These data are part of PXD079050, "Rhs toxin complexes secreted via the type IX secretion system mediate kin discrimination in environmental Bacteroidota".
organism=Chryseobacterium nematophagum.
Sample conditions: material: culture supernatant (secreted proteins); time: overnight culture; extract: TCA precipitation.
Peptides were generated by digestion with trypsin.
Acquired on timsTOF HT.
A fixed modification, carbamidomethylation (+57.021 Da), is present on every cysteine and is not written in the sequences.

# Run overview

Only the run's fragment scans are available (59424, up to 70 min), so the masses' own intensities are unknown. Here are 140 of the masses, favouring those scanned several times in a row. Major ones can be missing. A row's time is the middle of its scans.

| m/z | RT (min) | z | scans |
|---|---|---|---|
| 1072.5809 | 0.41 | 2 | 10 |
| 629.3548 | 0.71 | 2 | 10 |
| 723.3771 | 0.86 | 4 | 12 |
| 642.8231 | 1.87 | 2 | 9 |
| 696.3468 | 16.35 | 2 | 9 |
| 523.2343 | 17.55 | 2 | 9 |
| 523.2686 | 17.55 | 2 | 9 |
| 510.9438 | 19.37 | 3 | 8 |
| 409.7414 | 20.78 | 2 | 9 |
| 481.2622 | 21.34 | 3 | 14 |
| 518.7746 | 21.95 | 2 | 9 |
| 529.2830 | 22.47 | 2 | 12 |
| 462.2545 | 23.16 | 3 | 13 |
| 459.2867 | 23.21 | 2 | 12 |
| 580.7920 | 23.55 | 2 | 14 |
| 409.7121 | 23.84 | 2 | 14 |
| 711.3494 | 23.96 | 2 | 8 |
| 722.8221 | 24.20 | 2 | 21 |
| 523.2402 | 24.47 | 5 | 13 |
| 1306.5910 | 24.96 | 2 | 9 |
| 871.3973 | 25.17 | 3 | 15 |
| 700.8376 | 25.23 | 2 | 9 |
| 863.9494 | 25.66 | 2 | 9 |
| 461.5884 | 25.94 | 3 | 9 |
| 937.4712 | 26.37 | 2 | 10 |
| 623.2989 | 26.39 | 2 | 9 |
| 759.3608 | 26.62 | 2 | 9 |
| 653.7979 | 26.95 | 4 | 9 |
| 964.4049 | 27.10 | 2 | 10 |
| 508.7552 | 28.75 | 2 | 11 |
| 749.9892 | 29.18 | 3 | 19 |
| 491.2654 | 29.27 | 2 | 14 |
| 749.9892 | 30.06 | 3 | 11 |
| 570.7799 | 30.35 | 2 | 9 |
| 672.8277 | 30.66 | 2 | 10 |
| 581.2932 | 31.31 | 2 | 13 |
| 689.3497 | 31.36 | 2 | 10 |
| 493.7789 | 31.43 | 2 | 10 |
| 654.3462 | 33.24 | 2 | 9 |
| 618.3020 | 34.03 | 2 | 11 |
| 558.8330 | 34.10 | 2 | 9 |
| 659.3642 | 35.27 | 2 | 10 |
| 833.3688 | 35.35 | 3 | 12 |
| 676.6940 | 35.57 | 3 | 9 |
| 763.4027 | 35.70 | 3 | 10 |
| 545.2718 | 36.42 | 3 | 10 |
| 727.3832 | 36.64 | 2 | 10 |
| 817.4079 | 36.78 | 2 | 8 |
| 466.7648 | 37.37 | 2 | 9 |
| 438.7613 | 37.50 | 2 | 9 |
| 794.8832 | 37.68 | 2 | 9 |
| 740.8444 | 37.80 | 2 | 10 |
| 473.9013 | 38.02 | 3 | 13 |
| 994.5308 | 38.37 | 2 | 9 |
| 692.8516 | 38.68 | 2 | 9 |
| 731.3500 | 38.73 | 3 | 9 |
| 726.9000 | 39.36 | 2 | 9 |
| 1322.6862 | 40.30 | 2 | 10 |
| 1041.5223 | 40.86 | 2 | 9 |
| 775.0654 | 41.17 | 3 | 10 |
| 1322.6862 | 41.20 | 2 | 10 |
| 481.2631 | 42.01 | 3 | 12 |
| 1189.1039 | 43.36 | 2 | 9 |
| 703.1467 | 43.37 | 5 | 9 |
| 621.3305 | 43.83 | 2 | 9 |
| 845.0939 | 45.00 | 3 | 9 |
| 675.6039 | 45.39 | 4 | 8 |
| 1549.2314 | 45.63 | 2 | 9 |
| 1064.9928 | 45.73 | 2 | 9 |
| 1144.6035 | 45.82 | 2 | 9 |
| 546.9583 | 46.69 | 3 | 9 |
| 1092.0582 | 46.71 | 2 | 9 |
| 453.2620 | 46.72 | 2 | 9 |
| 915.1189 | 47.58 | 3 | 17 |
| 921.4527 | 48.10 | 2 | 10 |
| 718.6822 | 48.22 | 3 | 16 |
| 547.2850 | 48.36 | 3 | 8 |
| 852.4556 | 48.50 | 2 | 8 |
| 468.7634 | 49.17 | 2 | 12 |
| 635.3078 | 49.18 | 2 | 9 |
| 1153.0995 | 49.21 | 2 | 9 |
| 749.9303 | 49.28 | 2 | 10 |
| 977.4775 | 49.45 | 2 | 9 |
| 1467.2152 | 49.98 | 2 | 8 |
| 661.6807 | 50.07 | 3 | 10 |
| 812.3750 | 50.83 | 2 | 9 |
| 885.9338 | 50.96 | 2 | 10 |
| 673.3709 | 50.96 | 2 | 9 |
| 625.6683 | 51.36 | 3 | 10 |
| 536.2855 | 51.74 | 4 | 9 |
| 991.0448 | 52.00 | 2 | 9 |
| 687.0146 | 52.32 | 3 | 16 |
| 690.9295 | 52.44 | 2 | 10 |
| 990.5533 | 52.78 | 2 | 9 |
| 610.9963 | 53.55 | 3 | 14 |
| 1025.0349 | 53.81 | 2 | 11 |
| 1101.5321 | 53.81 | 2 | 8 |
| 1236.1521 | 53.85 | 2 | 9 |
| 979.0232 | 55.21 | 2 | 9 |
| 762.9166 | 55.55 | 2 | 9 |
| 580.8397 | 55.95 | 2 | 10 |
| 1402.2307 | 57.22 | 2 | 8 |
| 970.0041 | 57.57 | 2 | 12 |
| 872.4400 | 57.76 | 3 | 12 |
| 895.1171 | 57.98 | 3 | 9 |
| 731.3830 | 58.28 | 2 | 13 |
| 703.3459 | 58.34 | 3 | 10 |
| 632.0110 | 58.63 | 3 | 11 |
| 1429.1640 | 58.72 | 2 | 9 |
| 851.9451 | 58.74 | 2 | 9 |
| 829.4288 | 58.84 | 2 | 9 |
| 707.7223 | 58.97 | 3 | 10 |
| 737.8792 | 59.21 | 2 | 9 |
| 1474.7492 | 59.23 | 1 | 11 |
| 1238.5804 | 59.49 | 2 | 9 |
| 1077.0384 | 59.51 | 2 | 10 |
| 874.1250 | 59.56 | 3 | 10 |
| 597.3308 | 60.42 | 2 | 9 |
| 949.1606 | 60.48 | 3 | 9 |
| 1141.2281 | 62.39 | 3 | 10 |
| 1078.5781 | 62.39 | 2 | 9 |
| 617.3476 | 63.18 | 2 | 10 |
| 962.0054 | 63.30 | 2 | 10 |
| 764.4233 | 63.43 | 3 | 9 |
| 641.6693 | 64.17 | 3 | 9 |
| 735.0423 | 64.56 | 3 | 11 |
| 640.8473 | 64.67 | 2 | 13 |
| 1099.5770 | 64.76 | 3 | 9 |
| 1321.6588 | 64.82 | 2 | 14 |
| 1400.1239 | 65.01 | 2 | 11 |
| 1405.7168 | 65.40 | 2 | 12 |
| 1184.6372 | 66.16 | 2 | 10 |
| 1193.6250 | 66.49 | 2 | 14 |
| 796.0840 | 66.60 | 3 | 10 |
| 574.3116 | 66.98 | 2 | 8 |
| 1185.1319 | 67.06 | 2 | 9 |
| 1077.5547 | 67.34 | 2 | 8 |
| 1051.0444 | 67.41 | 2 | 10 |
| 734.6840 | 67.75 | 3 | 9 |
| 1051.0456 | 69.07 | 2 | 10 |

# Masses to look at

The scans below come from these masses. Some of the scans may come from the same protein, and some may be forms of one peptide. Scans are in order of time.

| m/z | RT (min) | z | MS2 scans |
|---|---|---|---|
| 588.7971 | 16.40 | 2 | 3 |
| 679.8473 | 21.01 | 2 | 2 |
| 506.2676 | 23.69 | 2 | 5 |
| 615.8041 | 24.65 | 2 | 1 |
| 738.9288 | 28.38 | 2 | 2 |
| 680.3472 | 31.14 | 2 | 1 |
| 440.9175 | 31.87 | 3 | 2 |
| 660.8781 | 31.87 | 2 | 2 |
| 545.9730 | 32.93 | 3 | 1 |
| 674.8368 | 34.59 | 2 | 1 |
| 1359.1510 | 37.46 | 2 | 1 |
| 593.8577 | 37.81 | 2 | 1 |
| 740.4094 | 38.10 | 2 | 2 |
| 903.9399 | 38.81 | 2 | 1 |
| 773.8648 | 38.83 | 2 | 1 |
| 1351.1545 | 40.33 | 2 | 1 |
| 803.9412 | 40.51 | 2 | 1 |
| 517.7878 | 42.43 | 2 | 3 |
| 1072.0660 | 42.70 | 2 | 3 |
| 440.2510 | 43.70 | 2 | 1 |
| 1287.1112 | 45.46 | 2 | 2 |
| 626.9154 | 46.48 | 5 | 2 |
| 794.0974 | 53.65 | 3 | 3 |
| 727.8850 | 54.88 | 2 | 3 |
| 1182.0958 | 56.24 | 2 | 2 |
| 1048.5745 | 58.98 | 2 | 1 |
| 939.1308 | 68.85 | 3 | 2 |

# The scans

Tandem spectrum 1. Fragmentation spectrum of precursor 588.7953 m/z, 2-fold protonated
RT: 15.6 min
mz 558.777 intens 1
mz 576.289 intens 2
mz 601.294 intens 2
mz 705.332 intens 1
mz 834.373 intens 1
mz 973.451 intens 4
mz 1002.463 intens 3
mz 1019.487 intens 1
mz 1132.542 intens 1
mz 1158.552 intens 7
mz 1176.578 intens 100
Fragment assignments: {"prec": 1176.578, "y7-NH3": 973.451, "b8": 1002.463, "y4": 576.289, "b5": 601.294, "y6": 834.373, "y5": 705.332}
Match: SVREEYTHR
Confidence in the match: 90%
Source protein: Pyridoxal phosphate-dependent aminotransferase (D1632_16135, A0A3M7L917)

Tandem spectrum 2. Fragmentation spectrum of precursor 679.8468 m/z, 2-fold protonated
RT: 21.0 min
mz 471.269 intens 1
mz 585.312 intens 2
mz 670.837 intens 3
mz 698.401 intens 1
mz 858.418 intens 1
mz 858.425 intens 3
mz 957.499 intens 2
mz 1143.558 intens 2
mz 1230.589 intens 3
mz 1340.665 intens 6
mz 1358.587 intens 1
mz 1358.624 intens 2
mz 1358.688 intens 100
Fragment assignments: {"prec": 1358.688, "y8": 858.425, "prec-H2O²⁺": 670.837, "y12": 1230.589, "y9": 957.499, "y6": 585.312, "y11": 1143.558, "y7": 698.401, "y5": 471.269}
Match: KSGEVCLNGPAAR
Confidence in the match: 90%
Source protein: Aspartate 1-decarboxylase (panD, A0A3M7THE7)

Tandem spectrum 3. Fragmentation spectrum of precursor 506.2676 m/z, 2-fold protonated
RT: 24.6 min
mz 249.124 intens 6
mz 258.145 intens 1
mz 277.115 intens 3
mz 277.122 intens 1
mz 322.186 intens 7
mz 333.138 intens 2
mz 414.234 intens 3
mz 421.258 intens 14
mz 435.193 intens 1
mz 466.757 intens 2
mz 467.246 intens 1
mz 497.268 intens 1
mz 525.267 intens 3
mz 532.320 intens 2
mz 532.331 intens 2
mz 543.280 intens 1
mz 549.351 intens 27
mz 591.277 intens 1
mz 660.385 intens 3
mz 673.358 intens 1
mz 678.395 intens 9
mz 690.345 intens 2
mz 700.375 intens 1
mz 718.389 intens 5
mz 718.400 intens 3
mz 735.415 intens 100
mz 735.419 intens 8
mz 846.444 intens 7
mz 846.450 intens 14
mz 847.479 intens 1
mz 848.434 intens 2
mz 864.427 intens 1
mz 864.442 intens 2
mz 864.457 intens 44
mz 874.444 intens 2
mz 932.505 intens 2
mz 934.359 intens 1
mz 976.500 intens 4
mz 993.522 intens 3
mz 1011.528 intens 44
Fragment assignments: none made
Match: none found

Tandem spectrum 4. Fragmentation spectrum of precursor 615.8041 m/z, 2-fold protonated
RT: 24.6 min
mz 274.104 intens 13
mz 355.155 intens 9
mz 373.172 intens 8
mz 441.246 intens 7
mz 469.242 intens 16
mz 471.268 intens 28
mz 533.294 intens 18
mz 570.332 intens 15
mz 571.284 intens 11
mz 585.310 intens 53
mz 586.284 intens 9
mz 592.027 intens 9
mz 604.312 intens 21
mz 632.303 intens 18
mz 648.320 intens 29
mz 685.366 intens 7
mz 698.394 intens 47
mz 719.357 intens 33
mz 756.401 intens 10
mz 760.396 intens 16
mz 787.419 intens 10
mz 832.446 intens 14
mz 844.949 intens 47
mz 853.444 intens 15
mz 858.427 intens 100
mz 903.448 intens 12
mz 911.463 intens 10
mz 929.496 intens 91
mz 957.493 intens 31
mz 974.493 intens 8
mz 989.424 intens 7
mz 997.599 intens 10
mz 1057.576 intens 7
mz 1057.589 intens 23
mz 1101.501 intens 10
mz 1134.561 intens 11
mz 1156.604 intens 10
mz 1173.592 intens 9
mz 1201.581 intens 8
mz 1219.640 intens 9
Against scan 2, this peptide measures about 128.09 Da lighter. Shared peaks include scan 2's y5, y6, y7, y8 and y9.
Fragment assignments: {"y8": 858.427, "y6": 585.310, "y7": 698.394, "y9": 957.493, "y5": 471.268, "b3": 274.104, "b4": 373.172}
Match: SGEVCLNGPAAR
Confidence in the match: 90%
Source protein: Aspartate 1-decarboxylase (panD, A0A3M7THE7)

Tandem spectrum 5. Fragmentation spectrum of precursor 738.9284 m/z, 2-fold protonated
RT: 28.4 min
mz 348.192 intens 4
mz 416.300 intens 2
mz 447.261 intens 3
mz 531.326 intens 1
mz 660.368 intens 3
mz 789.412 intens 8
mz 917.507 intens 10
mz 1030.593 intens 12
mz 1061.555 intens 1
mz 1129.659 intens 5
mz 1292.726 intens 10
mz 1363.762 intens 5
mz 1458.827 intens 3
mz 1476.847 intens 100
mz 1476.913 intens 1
Fragment assignments: {"prec": 1476.847, "y8": 1030.593, "y7": 917.507, "y10": 1292.726, "y6": 789.412, "y11": 1363.762, "y9": 1129.659, "b3": 348.192, "b4": 447.261, "y5": 660.368, "y3": 416.300, "y4": 531.326, "b9": 1061.555}
Match: IAYVLKEEDLKR
Confidence in the match: 99%
Source protein: Pyridoxal phosphate-dependent aminotransferase (D1632_16135, A0A3M7L917)

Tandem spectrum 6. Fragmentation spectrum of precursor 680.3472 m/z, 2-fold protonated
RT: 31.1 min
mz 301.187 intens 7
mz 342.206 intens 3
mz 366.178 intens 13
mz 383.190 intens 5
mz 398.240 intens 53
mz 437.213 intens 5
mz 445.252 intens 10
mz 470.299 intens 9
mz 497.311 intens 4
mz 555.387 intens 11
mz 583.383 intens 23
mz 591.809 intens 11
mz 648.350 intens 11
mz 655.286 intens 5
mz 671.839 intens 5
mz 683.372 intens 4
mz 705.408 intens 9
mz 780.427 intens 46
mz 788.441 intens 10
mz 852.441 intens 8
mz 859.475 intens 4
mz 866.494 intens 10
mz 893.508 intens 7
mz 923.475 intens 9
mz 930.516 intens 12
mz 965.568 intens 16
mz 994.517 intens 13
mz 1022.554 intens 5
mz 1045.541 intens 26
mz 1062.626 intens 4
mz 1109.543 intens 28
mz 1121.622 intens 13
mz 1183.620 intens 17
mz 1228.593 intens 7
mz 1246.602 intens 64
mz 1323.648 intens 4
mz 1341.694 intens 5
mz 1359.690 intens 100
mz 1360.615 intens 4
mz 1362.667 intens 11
Fragment assignments: {"prec": 1359.690, "y11": 1246.602, "y10": 1109.543, "y10-CH4SO": 1045.541, "y9": 994.517, "b3": 366.178, "y9-CH4SO": 930.516, "prec-CH4SO²⁺": 648.350, "y4": 445.252, "y7-CH4SO": 788.441, "y8": 923.475, "y6": 705.408, "y7": 852.441, "y11-H2O": 1228.593, "b6": 655.286, "b4": 437.213, "prec-NH3²⁺": 671.839, "y8-CH4SO": 859.475}
Match: IHDAAM(ox)LFAQAR
Confidence in the match: 99%
Source protein: Pyridoxal phosphate-dependent aminotransferase (D1632_16135, A0A3M7L917)

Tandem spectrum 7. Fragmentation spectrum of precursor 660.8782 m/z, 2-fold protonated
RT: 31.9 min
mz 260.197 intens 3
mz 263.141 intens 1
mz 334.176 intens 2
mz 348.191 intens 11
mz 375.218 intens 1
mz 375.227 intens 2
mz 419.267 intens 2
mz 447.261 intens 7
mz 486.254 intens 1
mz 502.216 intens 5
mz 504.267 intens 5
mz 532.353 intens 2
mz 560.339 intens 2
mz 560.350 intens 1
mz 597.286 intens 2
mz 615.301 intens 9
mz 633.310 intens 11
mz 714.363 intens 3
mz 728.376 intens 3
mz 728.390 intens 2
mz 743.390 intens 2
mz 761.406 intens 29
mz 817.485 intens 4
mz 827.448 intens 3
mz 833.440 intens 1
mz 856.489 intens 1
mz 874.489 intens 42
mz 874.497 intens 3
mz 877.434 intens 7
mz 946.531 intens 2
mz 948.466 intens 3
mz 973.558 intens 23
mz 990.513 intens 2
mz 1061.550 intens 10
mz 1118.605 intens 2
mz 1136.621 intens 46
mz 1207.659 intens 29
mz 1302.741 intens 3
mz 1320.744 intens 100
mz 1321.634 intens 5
Against scan 5, the neutral mass is about 156.10 Da lighter. Shared peaks include scan 5's b3, b4 and b9. Shifted by that mass: scan 5's y3 to 260.197 (y2 here), y4 to 375.227 (y3 here), y5 to 504.267 (y4 here), y6 to 633.310 (y5 here), y7 to 761.406 (y6 here).
Fragment assignments: {"prec": 1320.744, "y9": 1136.621, "y7": 874.489, "y10": 1207.659, "y6": 761.406, "y8": 973.558, "y5": 633.310, "b3": 348.191, "b9": 1061.550, "y5-H2O": 615.301, "b4": 447.261, "internal KEED": 502.216, "y4": 504.267, "b7": 817.485, "y2": 260.197, "b5": 560.339, "y6-H2O": 743.390, "y3": 375.227, "b8": 946.531, "internal AYV": 334.176, "y9-H2O": 1118.605, "a5": 532.353, "a4": 419.267, "internal YV": 263.141, "y4-H2O": 486.254}
Match: IAYVLKEEDLK
Confidence in the match: 99%
Source protein: Pyridoxal phosphate-dependent aminotransferase (D1632_16135, A0A3M7L917)

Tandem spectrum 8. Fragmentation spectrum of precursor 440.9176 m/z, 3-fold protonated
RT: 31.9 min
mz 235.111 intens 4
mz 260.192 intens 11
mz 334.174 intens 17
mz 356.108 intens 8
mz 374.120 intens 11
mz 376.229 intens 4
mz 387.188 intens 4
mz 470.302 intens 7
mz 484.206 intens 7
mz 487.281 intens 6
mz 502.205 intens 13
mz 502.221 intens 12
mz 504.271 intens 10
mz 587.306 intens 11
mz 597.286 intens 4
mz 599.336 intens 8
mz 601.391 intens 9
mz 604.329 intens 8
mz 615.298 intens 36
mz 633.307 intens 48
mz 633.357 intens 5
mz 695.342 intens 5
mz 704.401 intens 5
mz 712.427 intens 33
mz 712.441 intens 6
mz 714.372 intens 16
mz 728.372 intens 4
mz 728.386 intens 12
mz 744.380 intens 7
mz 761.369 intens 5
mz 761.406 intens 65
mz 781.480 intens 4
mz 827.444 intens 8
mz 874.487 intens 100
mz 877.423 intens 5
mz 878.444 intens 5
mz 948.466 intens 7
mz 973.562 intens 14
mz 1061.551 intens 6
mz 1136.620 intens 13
Same neutral mass as scan 7, in a different charge state and at about the same time. Recurring here: that scan's b9, y2, y4, y5, y6, y7, y8 and y9.
Fragment assignments: {"y7": 874.487, "y6": 761.406, "y5": 633.307, "y5-H2O": 615.298, "internal AYV": 334.174, "y8": 973.562, "y9": 1136.620, "internal EED": 374.120, "y2": 260.192, "y4": 504.271, "internal EED-H2O": 356.108, "y10²⁺": 604.329, "y6-NH3": 744.380, "y8²⁺": 487.281, "b9": 1061.551, "internal KEE": 387.188}
Match: IAYVLKEEDLK
Confidence in the match: 99%
Source protein: Pyridoxal phosphate-dependent aminotransferase (D1632_16135, A0A3M7L917)

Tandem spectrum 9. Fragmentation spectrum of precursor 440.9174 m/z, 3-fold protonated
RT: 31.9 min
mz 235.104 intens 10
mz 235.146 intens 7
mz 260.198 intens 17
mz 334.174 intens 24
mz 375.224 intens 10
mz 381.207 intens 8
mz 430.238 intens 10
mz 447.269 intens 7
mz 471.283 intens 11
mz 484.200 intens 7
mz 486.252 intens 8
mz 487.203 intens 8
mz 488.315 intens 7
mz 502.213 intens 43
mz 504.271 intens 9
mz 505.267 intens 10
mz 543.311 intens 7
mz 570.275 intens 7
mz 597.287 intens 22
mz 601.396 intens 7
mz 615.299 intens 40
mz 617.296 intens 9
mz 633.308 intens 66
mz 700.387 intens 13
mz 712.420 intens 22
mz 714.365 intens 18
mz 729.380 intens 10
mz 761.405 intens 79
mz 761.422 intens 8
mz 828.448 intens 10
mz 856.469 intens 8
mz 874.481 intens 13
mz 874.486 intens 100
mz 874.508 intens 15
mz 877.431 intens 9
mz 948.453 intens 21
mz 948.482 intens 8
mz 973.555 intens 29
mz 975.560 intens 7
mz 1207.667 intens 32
The same precursor as scan 8 and at about the same time. Recurring here: scan 8's y2, y4, y5, y6, y7 and y8.
Fragment assignments: {"y7": 874.486, "y6": 761.405, "y5": 633.308, "internal KEED": 502.213, "y5-H2O": 615.299, "y10": 1207.667, "y8": 973.555, "y2": 260.198, "y3": 375.224, "y4": 504.271, "internal EEDL": 487.203, "y7-H2O": 856.469, "y6²⁺": 381.207, "y4-H2O": 486.252, "b4": 447.269}
Match: IAYVLKEEDLK
Confidence in the match: 99%
Source protein: Pyridoxal phosphate-dependent aminotransferase (D1632_16135, A0A3M7L917)

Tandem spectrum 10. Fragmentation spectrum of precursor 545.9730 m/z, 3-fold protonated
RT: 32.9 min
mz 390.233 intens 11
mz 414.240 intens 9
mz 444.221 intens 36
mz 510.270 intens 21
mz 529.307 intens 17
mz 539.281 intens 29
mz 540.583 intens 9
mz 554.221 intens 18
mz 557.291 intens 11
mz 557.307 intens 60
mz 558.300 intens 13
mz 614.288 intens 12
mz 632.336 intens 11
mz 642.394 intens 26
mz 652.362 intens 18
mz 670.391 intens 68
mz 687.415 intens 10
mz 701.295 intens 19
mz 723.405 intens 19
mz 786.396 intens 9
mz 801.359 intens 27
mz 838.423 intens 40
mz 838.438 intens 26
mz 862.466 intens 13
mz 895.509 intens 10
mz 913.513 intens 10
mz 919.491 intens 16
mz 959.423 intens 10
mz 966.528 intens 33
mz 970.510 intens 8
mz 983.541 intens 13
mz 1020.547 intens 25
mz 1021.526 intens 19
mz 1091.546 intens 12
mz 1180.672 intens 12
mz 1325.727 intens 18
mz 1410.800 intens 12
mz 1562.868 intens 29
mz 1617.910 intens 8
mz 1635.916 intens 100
Fragment assignments: {"prec": 1635.916, "b6": 670.391, "b5": 557.307, "b4": 444.221, "y8": 966.528, "y4": 539.281, "a6": 642.394, "y6": 723.405, "y5": 652.362, "a5": 529.307, "b11-H2O": 1180.672, "b8-H2O": 895.509, "b8": 913.513}
Match: RSAELLKDALTQYK
Confidence in the match: 99%
Source protein: Pyridoxal phosphate-dependent aminotransferase (D1632_16135, A0A3M7L917)

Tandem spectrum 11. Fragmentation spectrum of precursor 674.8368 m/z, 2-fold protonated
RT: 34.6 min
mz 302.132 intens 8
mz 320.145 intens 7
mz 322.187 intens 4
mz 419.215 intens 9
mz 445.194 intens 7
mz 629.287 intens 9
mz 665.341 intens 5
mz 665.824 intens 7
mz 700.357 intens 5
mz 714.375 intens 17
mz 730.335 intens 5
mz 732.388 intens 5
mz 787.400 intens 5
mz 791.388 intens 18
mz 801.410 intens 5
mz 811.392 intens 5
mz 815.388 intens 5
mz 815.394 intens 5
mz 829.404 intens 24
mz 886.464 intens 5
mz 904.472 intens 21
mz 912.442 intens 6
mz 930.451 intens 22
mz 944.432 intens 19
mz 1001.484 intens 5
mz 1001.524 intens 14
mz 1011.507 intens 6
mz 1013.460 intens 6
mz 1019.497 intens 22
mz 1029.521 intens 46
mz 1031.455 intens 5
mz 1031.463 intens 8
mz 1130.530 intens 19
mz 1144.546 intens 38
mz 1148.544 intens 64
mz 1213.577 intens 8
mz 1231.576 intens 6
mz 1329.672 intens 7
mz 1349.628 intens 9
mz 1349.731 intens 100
Fragment assignments: none made
Match: no confident match

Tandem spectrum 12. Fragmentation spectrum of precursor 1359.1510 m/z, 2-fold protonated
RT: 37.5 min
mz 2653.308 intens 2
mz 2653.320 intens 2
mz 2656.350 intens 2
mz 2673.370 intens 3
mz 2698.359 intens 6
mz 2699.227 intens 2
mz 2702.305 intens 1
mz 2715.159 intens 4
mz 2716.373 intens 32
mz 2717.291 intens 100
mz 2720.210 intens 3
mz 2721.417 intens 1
Fragment assignments: {"prec": 2717.291}
Match: YSNNNETIM(ox)VAPAGGFYSNPELGKK
Confidence in the match: 60%
Source protein: Pyridoxal phosphate-dependent aminotransferase (D1632_16135, A0A3M7L917), if the peptide is right

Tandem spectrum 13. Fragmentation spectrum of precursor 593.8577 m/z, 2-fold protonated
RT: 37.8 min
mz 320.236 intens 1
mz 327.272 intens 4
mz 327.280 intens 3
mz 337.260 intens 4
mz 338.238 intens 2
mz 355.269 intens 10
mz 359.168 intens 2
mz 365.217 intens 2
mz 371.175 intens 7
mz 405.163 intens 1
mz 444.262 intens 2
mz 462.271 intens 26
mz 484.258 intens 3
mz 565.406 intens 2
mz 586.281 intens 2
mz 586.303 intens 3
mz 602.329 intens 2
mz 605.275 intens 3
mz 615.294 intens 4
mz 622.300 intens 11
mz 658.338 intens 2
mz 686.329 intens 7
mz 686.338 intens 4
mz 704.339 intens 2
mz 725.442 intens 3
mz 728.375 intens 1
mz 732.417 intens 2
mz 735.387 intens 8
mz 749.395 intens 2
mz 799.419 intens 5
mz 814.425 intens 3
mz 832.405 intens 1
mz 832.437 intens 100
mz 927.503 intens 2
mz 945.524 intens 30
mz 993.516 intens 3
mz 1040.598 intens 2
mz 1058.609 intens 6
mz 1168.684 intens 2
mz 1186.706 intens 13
Fragment assignments: {"y7": 832.437, "y8": 945.524, "y4": 462.271, "prec": 1186.706, "y5": 622.300, "b3": 355.269, "y6": 735.387, "internal PLC": 371.175, "internal PLCPFA": 686.329, "y9": 1058.609, "internal PLCPF": 615.294, "b3-H2O": 337.260, "a3": 327.272, "internal IPLC": 484.258, "b6": 725.442, "y5-NH3": 605.275, "b5": 565.406, "y3": 365.217, "b3-NH3": 338.238, "y4-H2O": 444.262, "b9": 1040.598}
Match: KIIPLCPFAK
Confidence in the match: 99%
Source protein: N-acetyltransferase (D1632_15320, A0A3M7LAT5)

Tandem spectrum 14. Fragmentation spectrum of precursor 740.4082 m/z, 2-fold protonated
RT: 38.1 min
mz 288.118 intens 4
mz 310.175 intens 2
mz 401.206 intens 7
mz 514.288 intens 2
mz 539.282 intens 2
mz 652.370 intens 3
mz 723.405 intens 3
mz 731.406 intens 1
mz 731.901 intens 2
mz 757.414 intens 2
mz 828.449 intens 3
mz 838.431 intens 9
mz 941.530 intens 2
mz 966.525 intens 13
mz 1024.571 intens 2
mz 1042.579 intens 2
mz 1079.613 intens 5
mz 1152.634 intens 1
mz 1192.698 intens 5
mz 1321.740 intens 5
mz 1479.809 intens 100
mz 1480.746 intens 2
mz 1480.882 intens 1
Compared with scan 10, the neutral mass is about 156.10 Da lighter. Shared peaks include scan 10's y4, y5, y6 and y8. Moved by the same mass: that scan's b4 to 288.118 (b3 here), b5 to 401.206 (b4 here), b6 to 514.288 (b5 here), b8 to 757.414 (b7 here).
Fragment assignments: {"prec": 1479.809, "y8": 966.525, "y7": 838.431, "b4": 401.206, "y11": 1321.740, "y9": 1079.613, "y10": 1192.698, "b3": 288.118, "y5": 652.370, "y6": 723.405, "b8": 828.449, "y4": 539.282, "b5": 514.288, "b10-H2O": 1024.571, "y2": 310.175, "b7": 757.414, "prec-NH3²⁺": 731.901, "b10": 1042.579, "b9": 941.530, "prec-H2O²⁺": 731.406, "b11-H2O": 1152.634}
Match: SAELLKDALTQYK
Confidence in the match: 99%
Source protein: Pyridoxal phosphate-dependent aminotransferase (D1632_16135, A0A3M7L917)

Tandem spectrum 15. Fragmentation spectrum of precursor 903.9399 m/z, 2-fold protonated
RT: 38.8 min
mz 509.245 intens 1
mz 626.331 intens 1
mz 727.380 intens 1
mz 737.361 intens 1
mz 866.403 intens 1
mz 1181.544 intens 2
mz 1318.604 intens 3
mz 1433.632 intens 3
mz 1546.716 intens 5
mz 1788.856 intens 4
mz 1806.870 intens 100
Fragment assignments: {"prec": 1806.870, "y13": 1546.716, "y11": 1318.604, "y12": 1433.632, "y10": 1181.544, "b5": 626.331, "y7": 866.403, "b6": 727.380, "y4": 509.245, "y6": 737.361}
Match: FIIDHTDVEEVYNGR
Confidence in the match: 99%
Source protein: N-acetyltransferase (D1632_15320, A0A3M7LAT5)

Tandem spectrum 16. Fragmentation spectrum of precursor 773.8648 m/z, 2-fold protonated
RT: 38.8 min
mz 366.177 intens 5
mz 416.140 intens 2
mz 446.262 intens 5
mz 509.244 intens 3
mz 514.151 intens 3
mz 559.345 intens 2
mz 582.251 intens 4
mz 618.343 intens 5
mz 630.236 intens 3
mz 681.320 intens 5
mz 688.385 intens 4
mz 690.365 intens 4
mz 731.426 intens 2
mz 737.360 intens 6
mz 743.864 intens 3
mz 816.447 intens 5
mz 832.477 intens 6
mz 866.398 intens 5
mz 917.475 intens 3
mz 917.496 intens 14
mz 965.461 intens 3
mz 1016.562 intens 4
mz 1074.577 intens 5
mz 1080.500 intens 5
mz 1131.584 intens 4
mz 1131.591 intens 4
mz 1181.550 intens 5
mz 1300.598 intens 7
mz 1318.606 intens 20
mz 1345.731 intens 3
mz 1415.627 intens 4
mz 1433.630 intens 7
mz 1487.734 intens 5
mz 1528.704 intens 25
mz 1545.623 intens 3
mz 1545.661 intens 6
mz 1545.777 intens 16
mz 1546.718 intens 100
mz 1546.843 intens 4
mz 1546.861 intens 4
Relative to scan 15, the neutral mass is about 260.15 Da lighter. The peaks in common include scan 15's y4, y6, y7, y10, y11 and y12. Shifted by that mass: that scan's b5 to 366.177 (b3 here).
Fragment assignments: {"prec": 1546.718, "y11": 1318.606, "y11-H2O": 1300.598, "y12": 1433.630, "y6": 737.360, "y7": 866.398, "y10": 1181.550, "b3": 366.177, "y9": 1080.500, "b6": 681.320, "b5": 582.251, "y12-H2O": 1415.627, "y4": 509.244, "y8": 965.461}
Match: IDHTDVEEVYNGR
Confidence in the match: 99%
Source protein: N-acetyltransferase (D1632_15320, A0A3M7LAT5)

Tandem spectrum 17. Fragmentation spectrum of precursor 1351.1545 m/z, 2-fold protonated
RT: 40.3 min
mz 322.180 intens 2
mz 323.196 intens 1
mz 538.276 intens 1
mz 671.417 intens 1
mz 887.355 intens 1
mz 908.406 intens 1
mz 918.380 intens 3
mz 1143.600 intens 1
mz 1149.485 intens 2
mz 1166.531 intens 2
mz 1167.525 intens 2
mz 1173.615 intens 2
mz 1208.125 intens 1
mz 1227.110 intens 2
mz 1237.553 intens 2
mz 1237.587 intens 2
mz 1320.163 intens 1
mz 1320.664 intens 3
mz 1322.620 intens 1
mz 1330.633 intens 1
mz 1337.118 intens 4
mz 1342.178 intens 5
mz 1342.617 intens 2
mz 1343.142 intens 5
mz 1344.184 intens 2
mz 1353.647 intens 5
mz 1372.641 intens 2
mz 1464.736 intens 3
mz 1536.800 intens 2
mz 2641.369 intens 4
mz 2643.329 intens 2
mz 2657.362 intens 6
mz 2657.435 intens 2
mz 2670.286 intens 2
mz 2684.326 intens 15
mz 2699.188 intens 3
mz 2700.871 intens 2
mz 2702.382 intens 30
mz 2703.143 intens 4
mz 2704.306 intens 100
Fragment assignments: {"y14": 1464.736, "b8-H2O": 918.380, "b10 13C": 1167.525, "b11": 1237.553, "b10": 1166.531, "b10-NH3": 1149.485, "prec-NH3²⁺": 1342.617, "y6": 671.417}
Match: YSNNNETIMVAPAGGFYSNPELGKK
Confidence in the match: 60%
Source protein: Pyridoxal phosphate-dependent aminotransferase (D1632_16135, A0A3M7L917), if the peptide is right

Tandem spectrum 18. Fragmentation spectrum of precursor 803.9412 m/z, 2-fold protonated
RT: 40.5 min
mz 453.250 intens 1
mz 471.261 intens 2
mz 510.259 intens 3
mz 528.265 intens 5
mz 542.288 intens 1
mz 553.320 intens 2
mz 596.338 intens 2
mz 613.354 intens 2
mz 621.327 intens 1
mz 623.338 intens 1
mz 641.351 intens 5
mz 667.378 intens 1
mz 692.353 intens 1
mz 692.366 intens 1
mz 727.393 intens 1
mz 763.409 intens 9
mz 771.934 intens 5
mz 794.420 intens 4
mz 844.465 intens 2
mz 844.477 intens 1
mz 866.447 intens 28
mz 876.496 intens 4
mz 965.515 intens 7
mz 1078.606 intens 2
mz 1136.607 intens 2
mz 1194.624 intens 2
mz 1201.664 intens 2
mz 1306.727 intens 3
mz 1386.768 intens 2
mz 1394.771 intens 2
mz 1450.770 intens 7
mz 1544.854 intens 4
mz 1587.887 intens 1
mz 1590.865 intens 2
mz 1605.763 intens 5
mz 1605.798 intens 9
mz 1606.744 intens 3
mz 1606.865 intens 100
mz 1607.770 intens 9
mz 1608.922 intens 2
Fragment assignments: {"prec": 1606.865, "y7": 763.409, "y13": 1450.770, "prec-CH4SO²⁺": 771.934, "y8": 876.496, "y13-CH4SO": 1386.768, "b5": 471.261, "b8": 844.465, "y10": 1136.607, "y5": 621.327, "b5-H2O": 453.250, "b7-CH4SO": 667.378, "y6": 692.366}
Match: GVGKEM(ox)LIAAVEFAR
Confidence in the match: 90%
Source protein: N-acetyltransferase (D1632_15320, A0A3M7LAT5)

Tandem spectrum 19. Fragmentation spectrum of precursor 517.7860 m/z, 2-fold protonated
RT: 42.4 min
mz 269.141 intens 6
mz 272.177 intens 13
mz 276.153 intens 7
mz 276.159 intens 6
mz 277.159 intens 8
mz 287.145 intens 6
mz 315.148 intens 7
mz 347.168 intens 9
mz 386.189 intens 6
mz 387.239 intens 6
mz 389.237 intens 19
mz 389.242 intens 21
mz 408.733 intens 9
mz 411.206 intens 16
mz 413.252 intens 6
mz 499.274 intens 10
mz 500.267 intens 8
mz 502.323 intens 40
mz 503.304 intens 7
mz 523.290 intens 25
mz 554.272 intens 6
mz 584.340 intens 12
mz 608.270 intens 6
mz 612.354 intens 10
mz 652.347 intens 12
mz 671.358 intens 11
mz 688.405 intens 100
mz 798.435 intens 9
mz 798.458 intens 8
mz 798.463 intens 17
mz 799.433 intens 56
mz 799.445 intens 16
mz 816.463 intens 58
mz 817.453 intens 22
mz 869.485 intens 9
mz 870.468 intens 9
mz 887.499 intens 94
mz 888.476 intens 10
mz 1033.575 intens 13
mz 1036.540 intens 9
Fragment assignments: {"y5": 688.405, "y7": 887.499, "y6": 816.463, "y6-NH3": 799.433, "y4": 502.323, "y3": 389.237, "b7": 888.476, "b3": 347.168, "y6²⁺": 408.733, "y7-H2O": 869.485, "b7-H2O": 870.468, "y6-H2O": 798.458, "y2": 276.153, "internal QW": 315.148, "internal WLL": 413.252}
Match: FAQWLLEK
Confidence in the match: 99%
Source protein: Pyridoxal phosphate-dependent aminotransferase (D1632_16135, A0A3M7L917)

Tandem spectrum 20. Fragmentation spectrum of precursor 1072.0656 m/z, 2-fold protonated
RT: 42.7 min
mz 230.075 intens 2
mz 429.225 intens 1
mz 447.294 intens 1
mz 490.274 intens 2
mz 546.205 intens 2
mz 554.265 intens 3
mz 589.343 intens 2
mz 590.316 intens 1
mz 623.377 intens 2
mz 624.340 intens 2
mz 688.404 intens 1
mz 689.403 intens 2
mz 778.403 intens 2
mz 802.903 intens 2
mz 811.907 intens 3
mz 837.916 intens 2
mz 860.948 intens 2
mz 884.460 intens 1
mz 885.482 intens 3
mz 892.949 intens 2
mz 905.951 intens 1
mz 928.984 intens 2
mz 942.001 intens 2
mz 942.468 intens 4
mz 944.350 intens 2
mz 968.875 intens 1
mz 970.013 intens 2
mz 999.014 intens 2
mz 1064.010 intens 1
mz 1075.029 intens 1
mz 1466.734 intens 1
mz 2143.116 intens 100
Fragment assignments: {"prec": 2143.116, "b16²⁺": 942.468, "y7": 885.482, "b5": 589.343, "b14-NH3²⁺": 802.903, "b15²⁺": 892.949, "b17²⁺": 999.014, "y5": 623.377, "y15²⁺": 884.460, "b6": 688.404}
Match: VYIVNVNNGERFDTYVIK
Confidence in the match: 90%
Source protein: Aspartate 1-decarboxylase (panD, A0A3M7THE7)

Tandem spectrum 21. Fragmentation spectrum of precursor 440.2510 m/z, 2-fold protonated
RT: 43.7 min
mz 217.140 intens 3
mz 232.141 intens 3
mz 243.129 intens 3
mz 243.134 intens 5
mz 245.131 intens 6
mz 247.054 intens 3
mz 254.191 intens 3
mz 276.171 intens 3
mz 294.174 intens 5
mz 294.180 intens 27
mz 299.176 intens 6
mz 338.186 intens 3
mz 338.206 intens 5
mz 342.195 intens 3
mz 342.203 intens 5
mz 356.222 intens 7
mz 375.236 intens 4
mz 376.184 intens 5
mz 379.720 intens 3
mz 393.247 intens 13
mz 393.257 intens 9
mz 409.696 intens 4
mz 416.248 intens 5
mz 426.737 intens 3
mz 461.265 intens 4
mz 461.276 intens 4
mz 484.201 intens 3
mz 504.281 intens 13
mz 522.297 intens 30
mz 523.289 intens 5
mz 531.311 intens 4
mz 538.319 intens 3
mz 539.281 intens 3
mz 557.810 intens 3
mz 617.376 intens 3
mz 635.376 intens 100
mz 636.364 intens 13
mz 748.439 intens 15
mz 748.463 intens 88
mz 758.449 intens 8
Fragment assignments: {"y5": 635.376, "y6": 748.463, "y4": 522.297, "y2": 294.180, "y3": 393.247, "y4-H2O": 504.281, "b2": 245.131, "internal IEV": 342.203, "internal EVF": 376.184, "internal IE": 243.134, "y3-H2O": 375.236, "a2": 217.140, "y2-H2O": 276.171, "y5-H2O": 617.376}
Match: MLIEVFK
Confidence in the match: 90%
Source protein: Aspartate 1-decarboxylase (panD, A0A3M7THE7)

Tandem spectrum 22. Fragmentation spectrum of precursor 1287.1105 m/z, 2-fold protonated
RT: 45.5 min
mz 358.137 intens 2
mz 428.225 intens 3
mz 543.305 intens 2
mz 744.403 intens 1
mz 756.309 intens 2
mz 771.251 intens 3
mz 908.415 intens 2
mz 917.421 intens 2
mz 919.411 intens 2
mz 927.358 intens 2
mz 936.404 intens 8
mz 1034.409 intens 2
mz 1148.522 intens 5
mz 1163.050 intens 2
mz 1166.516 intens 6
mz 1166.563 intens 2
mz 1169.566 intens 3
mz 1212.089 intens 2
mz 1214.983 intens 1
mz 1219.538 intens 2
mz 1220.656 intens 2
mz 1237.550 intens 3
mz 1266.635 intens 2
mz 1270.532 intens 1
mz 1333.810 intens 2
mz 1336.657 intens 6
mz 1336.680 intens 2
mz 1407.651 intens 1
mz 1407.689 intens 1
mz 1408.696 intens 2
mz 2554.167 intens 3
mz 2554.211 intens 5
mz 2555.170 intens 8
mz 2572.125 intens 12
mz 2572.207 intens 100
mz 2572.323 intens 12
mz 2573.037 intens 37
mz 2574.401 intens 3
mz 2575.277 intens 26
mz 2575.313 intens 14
Fragment assignments: {"b8": 936.404, "y13": 1336.657, "b10": 1166.516, "b11": 1237.550, "y14 13C": 1408.696, "a8": 908.415, "b11-H2O": 1219.538, "y14": 1407.689}
Match: YSNNNETIMVAPAGGFYSNPELGK
Confidence in the match: 60%
Source protein: Pyridoxal phosphate-dependent aminotransferase (D1632_16135, A0A3M7L917), if the peptide is right

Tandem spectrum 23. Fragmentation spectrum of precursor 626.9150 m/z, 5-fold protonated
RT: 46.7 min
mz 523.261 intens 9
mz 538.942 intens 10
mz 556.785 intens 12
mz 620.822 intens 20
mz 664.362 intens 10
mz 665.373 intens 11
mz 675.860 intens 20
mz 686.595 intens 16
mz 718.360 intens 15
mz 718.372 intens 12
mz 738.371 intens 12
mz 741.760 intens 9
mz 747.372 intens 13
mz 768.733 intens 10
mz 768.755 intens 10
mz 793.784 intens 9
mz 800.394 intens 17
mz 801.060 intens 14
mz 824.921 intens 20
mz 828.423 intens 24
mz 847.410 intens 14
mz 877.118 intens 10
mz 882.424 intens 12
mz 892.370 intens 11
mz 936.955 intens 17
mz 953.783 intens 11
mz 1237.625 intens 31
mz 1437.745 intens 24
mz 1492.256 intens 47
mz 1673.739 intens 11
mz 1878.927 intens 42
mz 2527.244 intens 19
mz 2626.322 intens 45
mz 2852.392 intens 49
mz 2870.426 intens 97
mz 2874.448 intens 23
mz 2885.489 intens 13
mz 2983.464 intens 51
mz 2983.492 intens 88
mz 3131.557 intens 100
Fragment assignments: none made
Match: no peptide assigned

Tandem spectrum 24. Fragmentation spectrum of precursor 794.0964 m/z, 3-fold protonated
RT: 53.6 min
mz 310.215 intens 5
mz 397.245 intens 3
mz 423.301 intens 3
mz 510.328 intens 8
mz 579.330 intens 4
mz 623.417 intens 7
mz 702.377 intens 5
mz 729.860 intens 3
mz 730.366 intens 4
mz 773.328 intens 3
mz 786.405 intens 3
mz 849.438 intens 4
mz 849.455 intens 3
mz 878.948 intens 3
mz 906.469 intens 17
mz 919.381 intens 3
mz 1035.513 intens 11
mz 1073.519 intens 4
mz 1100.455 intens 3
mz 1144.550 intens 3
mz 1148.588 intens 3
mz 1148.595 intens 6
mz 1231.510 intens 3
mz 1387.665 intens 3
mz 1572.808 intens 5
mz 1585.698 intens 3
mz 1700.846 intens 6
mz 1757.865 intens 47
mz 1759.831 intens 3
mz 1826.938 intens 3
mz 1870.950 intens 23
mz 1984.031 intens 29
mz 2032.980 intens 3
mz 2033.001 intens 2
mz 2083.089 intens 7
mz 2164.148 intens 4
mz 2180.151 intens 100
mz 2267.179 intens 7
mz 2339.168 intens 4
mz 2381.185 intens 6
Fragment assignments: {"y21": 2180.151, "y17": 1757.865, "y19": 1984.031, "y18": 1870.950, "b5": 510.328, "b6": 623.417, "y22": 2267.179, "y20": 2083.089, "y16": 1700.846, "internal PVL": 310.215, "y14²⁺ 13C": 730.366, "y9": 1073.519, "y5": 579.330, "y13": 1387.665, "y15²⁺": 786.405, "b4": 397.245, "internal PVLL": 423.301, "y14²⁺": 729.860, "y10": 1144.550}
Match: LSPVLLGQ(deam)IAATAAHQNDGAYIR
Confidence in the match: 98%
Source protein: Pyridoxal phosphate-dependent aminotransferase (D1632_16135, A0A3M7L917)

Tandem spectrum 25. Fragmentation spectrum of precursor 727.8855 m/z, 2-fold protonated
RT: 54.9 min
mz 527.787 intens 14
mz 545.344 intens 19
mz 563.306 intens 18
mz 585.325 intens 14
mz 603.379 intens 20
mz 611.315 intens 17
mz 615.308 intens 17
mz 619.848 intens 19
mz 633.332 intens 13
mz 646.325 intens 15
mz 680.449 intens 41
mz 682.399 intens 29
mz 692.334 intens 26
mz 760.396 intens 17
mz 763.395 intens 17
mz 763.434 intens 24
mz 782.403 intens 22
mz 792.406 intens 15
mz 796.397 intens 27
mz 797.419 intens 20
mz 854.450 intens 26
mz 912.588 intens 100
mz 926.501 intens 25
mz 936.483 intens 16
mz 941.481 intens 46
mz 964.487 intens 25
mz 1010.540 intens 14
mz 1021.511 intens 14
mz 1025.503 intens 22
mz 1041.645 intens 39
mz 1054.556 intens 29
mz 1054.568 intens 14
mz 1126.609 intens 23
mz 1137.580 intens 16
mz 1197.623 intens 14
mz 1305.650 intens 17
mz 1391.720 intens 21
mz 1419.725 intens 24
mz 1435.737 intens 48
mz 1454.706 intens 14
Fragment assignments: {"y8": 1054.556, "b6": 692.334, "y7": 926.501, "y6": 763.434, "b11-H2O": 1305.650, "y9-H2O": 1137.580, "y8²⁺": 527.787}
Match: DALTQYKLEFNL
Confidence in the match: 90%
Source protein: Pyridoxal phosphate-dependent aminotransferase (D1632_16135, A0A3M7L917)

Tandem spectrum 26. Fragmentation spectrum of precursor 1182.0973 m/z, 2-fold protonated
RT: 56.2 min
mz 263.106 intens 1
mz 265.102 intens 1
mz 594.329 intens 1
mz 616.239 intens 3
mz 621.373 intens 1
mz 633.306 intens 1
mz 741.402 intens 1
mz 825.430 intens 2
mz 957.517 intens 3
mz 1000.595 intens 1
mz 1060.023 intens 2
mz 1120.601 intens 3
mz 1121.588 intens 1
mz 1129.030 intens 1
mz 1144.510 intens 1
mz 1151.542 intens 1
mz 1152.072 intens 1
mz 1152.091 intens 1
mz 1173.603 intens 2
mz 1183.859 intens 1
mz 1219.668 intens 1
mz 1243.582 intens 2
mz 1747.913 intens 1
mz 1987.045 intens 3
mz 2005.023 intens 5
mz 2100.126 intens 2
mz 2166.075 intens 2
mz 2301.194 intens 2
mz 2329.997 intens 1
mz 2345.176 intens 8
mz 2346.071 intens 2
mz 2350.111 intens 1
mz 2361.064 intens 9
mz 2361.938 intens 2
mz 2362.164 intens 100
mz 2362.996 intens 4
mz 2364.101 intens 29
Fragment assignments: {"y18": 2005.023, "y10": 1120.601, "b6": 616.239, "b12": 1243.582, "b11": 1144.510, "y5": 621.373, "y11": 1219.668}
Match: TAADPCPNGFIVPSISDYAVLR
Confidence in the match: 60%
Source protein: Fibrobacter succinogenes major paralogous domain-containing protein (D1632_03370, A0A3M7LHI8), if the peptide is right

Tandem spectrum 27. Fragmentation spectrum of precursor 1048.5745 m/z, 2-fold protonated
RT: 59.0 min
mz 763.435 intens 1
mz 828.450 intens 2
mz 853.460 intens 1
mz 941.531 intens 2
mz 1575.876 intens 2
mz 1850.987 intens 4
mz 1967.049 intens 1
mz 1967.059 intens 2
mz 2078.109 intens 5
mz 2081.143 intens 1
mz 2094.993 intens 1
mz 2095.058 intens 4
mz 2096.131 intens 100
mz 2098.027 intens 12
Fragment assignments: {"prec": 2096.131, "b16": 1850.987, "b8": 828.450, "b9": 941.531, "y6": 763.435}
Match: SAELLKDALTQYKLEFNL
Confidence in the match: 60%
Source protein: Pyridoxal phosphate-dependent aminotransferase (D1632_16135, A0A3M7L917), if the peptide is right

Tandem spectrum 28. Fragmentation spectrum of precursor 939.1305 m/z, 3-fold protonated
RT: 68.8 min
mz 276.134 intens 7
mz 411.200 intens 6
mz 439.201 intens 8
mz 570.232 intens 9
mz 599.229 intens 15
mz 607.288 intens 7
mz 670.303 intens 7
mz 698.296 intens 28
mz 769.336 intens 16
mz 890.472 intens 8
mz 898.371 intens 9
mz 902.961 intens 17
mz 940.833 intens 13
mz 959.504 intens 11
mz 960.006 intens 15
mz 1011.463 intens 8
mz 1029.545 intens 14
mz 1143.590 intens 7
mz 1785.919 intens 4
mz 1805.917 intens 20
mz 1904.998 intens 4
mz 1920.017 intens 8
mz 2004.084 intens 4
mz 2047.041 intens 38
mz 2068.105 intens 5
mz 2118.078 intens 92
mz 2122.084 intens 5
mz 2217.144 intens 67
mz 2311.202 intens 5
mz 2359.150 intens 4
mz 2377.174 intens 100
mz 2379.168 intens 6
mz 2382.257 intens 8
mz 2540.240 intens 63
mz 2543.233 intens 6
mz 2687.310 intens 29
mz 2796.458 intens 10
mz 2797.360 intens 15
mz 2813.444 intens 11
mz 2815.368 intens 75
Fragment assignments: {"y20": 2377.174, "y18": 2118.078, "prec": 2815.368, "y19": 2217.144, "b22": 2540.240, "y17": 2047.041, "y22": 2687.310, "b6": 698.296, "y15²⁺": 902.961, "b7": 769.336, "y16²⁺ 13C": 960.006, "b5": 599.229, "y16²⁺": 959.504, "b8": 898.371, "b9": 1011.463, "b4": 439.201, "a6": 670.303, "b3": 276.134, "y20-H2O": 2359.150}
Match: GAFYCVAELPVDDSEKFAQWLLEK
Confidence in the match: 90%
Source protein: Pyridoxal phosphate-dependent aminotransferase (D1632_16135, A0A3M7L917)
Another precursor seems to contribute: GIDFAEITLHVGLGTFNPIEVEDLSK, 3+, precursor 938.83. Ions: y9 1029.545, y10 1143.590, b17 1785.919, y22 2382.257

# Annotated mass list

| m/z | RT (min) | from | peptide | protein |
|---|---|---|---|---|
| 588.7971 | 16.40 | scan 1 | SVREEYTHR | Pyridoxal phosphate-dependent aminotransferase (A0A3M7L917) |
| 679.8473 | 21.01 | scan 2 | KSGEVCLNGPAAR | panD |
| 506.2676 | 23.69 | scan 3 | unassigned | - |
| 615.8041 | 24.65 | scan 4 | SGEVCLNGPAAR | panD |
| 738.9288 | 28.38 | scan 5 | IAYVLKEEDLKR | Pyridoxal phosphate-dependent aminotransferase (A0A3M7L917) |
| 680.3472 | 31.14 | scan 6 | IHDAAM(ox)LFAQAR | Pyridoxal phosphate-dependent aminotransferase (A0A3M7L917) |
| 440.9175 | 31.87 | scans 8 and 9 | IAYVLKEEDLK | Pyridoxal phosphate-dependent aminotransferase (A0A3M7L917) |
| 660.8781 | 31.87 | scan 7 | IAYVLKEEDLK | Pyridoxal phosphate-dependent aminotransferase (A0A3M7L917) |
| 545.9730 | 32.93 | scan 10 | RSAELLKDALTQYK | Pyridoxal phosphate-dependent aminotransferase (A0A3M7L917) |
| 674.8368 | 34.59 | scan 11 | unassigned | - |
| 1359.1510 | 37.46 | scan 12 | YSNNNETIM(ox)VAPAGGFYSNPELGKK (uncertain) | Pyridoxal phosphate-dependent aminotransferase (A0A3M7L917), if the peptide is right |
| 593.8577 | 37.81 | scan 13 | KIIPLCPFAK | N-acetyltransferase (A0A3M7LAT5) |
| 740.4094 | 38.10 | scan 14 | SAELLKDALTQYK | Pyridoxal phosphate-dependent aminotransferase (A0A3M7L917) |
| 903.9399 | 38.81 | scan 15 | FIIDHTDVEEVYNGR | N-acetyltransferase (A0A3M7LAT5) |
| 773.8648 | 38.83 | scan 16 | IDHTDVEEVYNGR | N-acetyltransferase (A0A3M7LAT5) |
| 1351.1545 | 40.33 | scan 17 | YSNNNETIMVAPAGGFYSNPELGKK (uncertain) | Pyridoxal phosphate-dependent aminotransferase (A0A3M7L917), if the peptide is right |
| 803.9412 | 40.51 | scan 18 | GVGKEM(ox)LIAAVEFAR | N-acetyltransferase (A0A3M7LAT5) |
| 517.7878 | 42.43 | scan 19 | FAQWLLEK | Pyridoxal phosphate-dependent aminotransferase (A0A3M7L917) |
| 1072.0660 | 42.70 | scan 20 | VYIVNVNNGERFDTYVIK | panD |
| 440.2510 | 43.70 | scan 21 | MLIEVFK | panD |
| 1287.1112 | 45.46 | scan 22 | YSNNNETIMVAPAGGFYSNPELGK (uncertain) | Pyridoxal phosphate-dependent aminotransferase (A0A3M7L917), if the peptide is right |
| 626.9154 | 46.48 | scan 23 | unassigned | - |
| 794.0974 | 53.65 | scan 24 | LSPVLLGQ(deam)IAATAAHQNDGAYIR | Pyridoxal phosphate-dependent aminotransferase (A0A3M7L917) |
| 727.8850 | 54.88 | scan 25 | DALTQYKLEFNL | Pyridoxal phosphate-dependent aminotransferase (A0A3M7L917) |
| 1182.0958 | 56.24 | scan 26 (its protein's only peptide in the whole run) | TAADPCPNGFIVPSISDYAVLR (uncertain) | Fibrobacter succinogenes major paralogous domain-containing protein (A0A3M7LHI8), if the peptide is right (rests on one peptide) |
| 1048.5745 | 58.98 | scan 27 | SAELLKDALTQYKLEFNL (uncertain) | Pyridoxal phosphate-dependent aminotransferase (A0A3M7L917), if the peptide is right |
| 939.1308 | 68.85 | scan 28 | GAFYCVAELPVDDSEKFAQWLLEK | Pyridoxal phosphate-dependent aminotransferase (A0A3M7L917) |

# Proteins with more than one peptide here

- Scans 1, 5, 6, 7, 8, 9, 10, 14, 19, 24, 25 and 28: 10 peptides of Pyridoxal phosphate-dependent aminotransferase (D1632_16135, A0A3M7L917). These scans cover residues 256-299, 320-343 and 372-401 of its 401 residues. Scans 12, 17, 22 and 27 may belong here too.
- Scans 2, 4, 20 and 21: 4 peptides of Aspartate 1-decarboxylase (panD, A0A3M7THE7). These scans cover residues 1-7, 44-61 and 65-77 of its 116 residues.
- Scans 13, 15, 16 and 18: 4 peptides of N-acetyltransferase (D1632_15320, A0A3M7LAT5). These scans cover residues 36-65 and 70-79 of its 93 residues.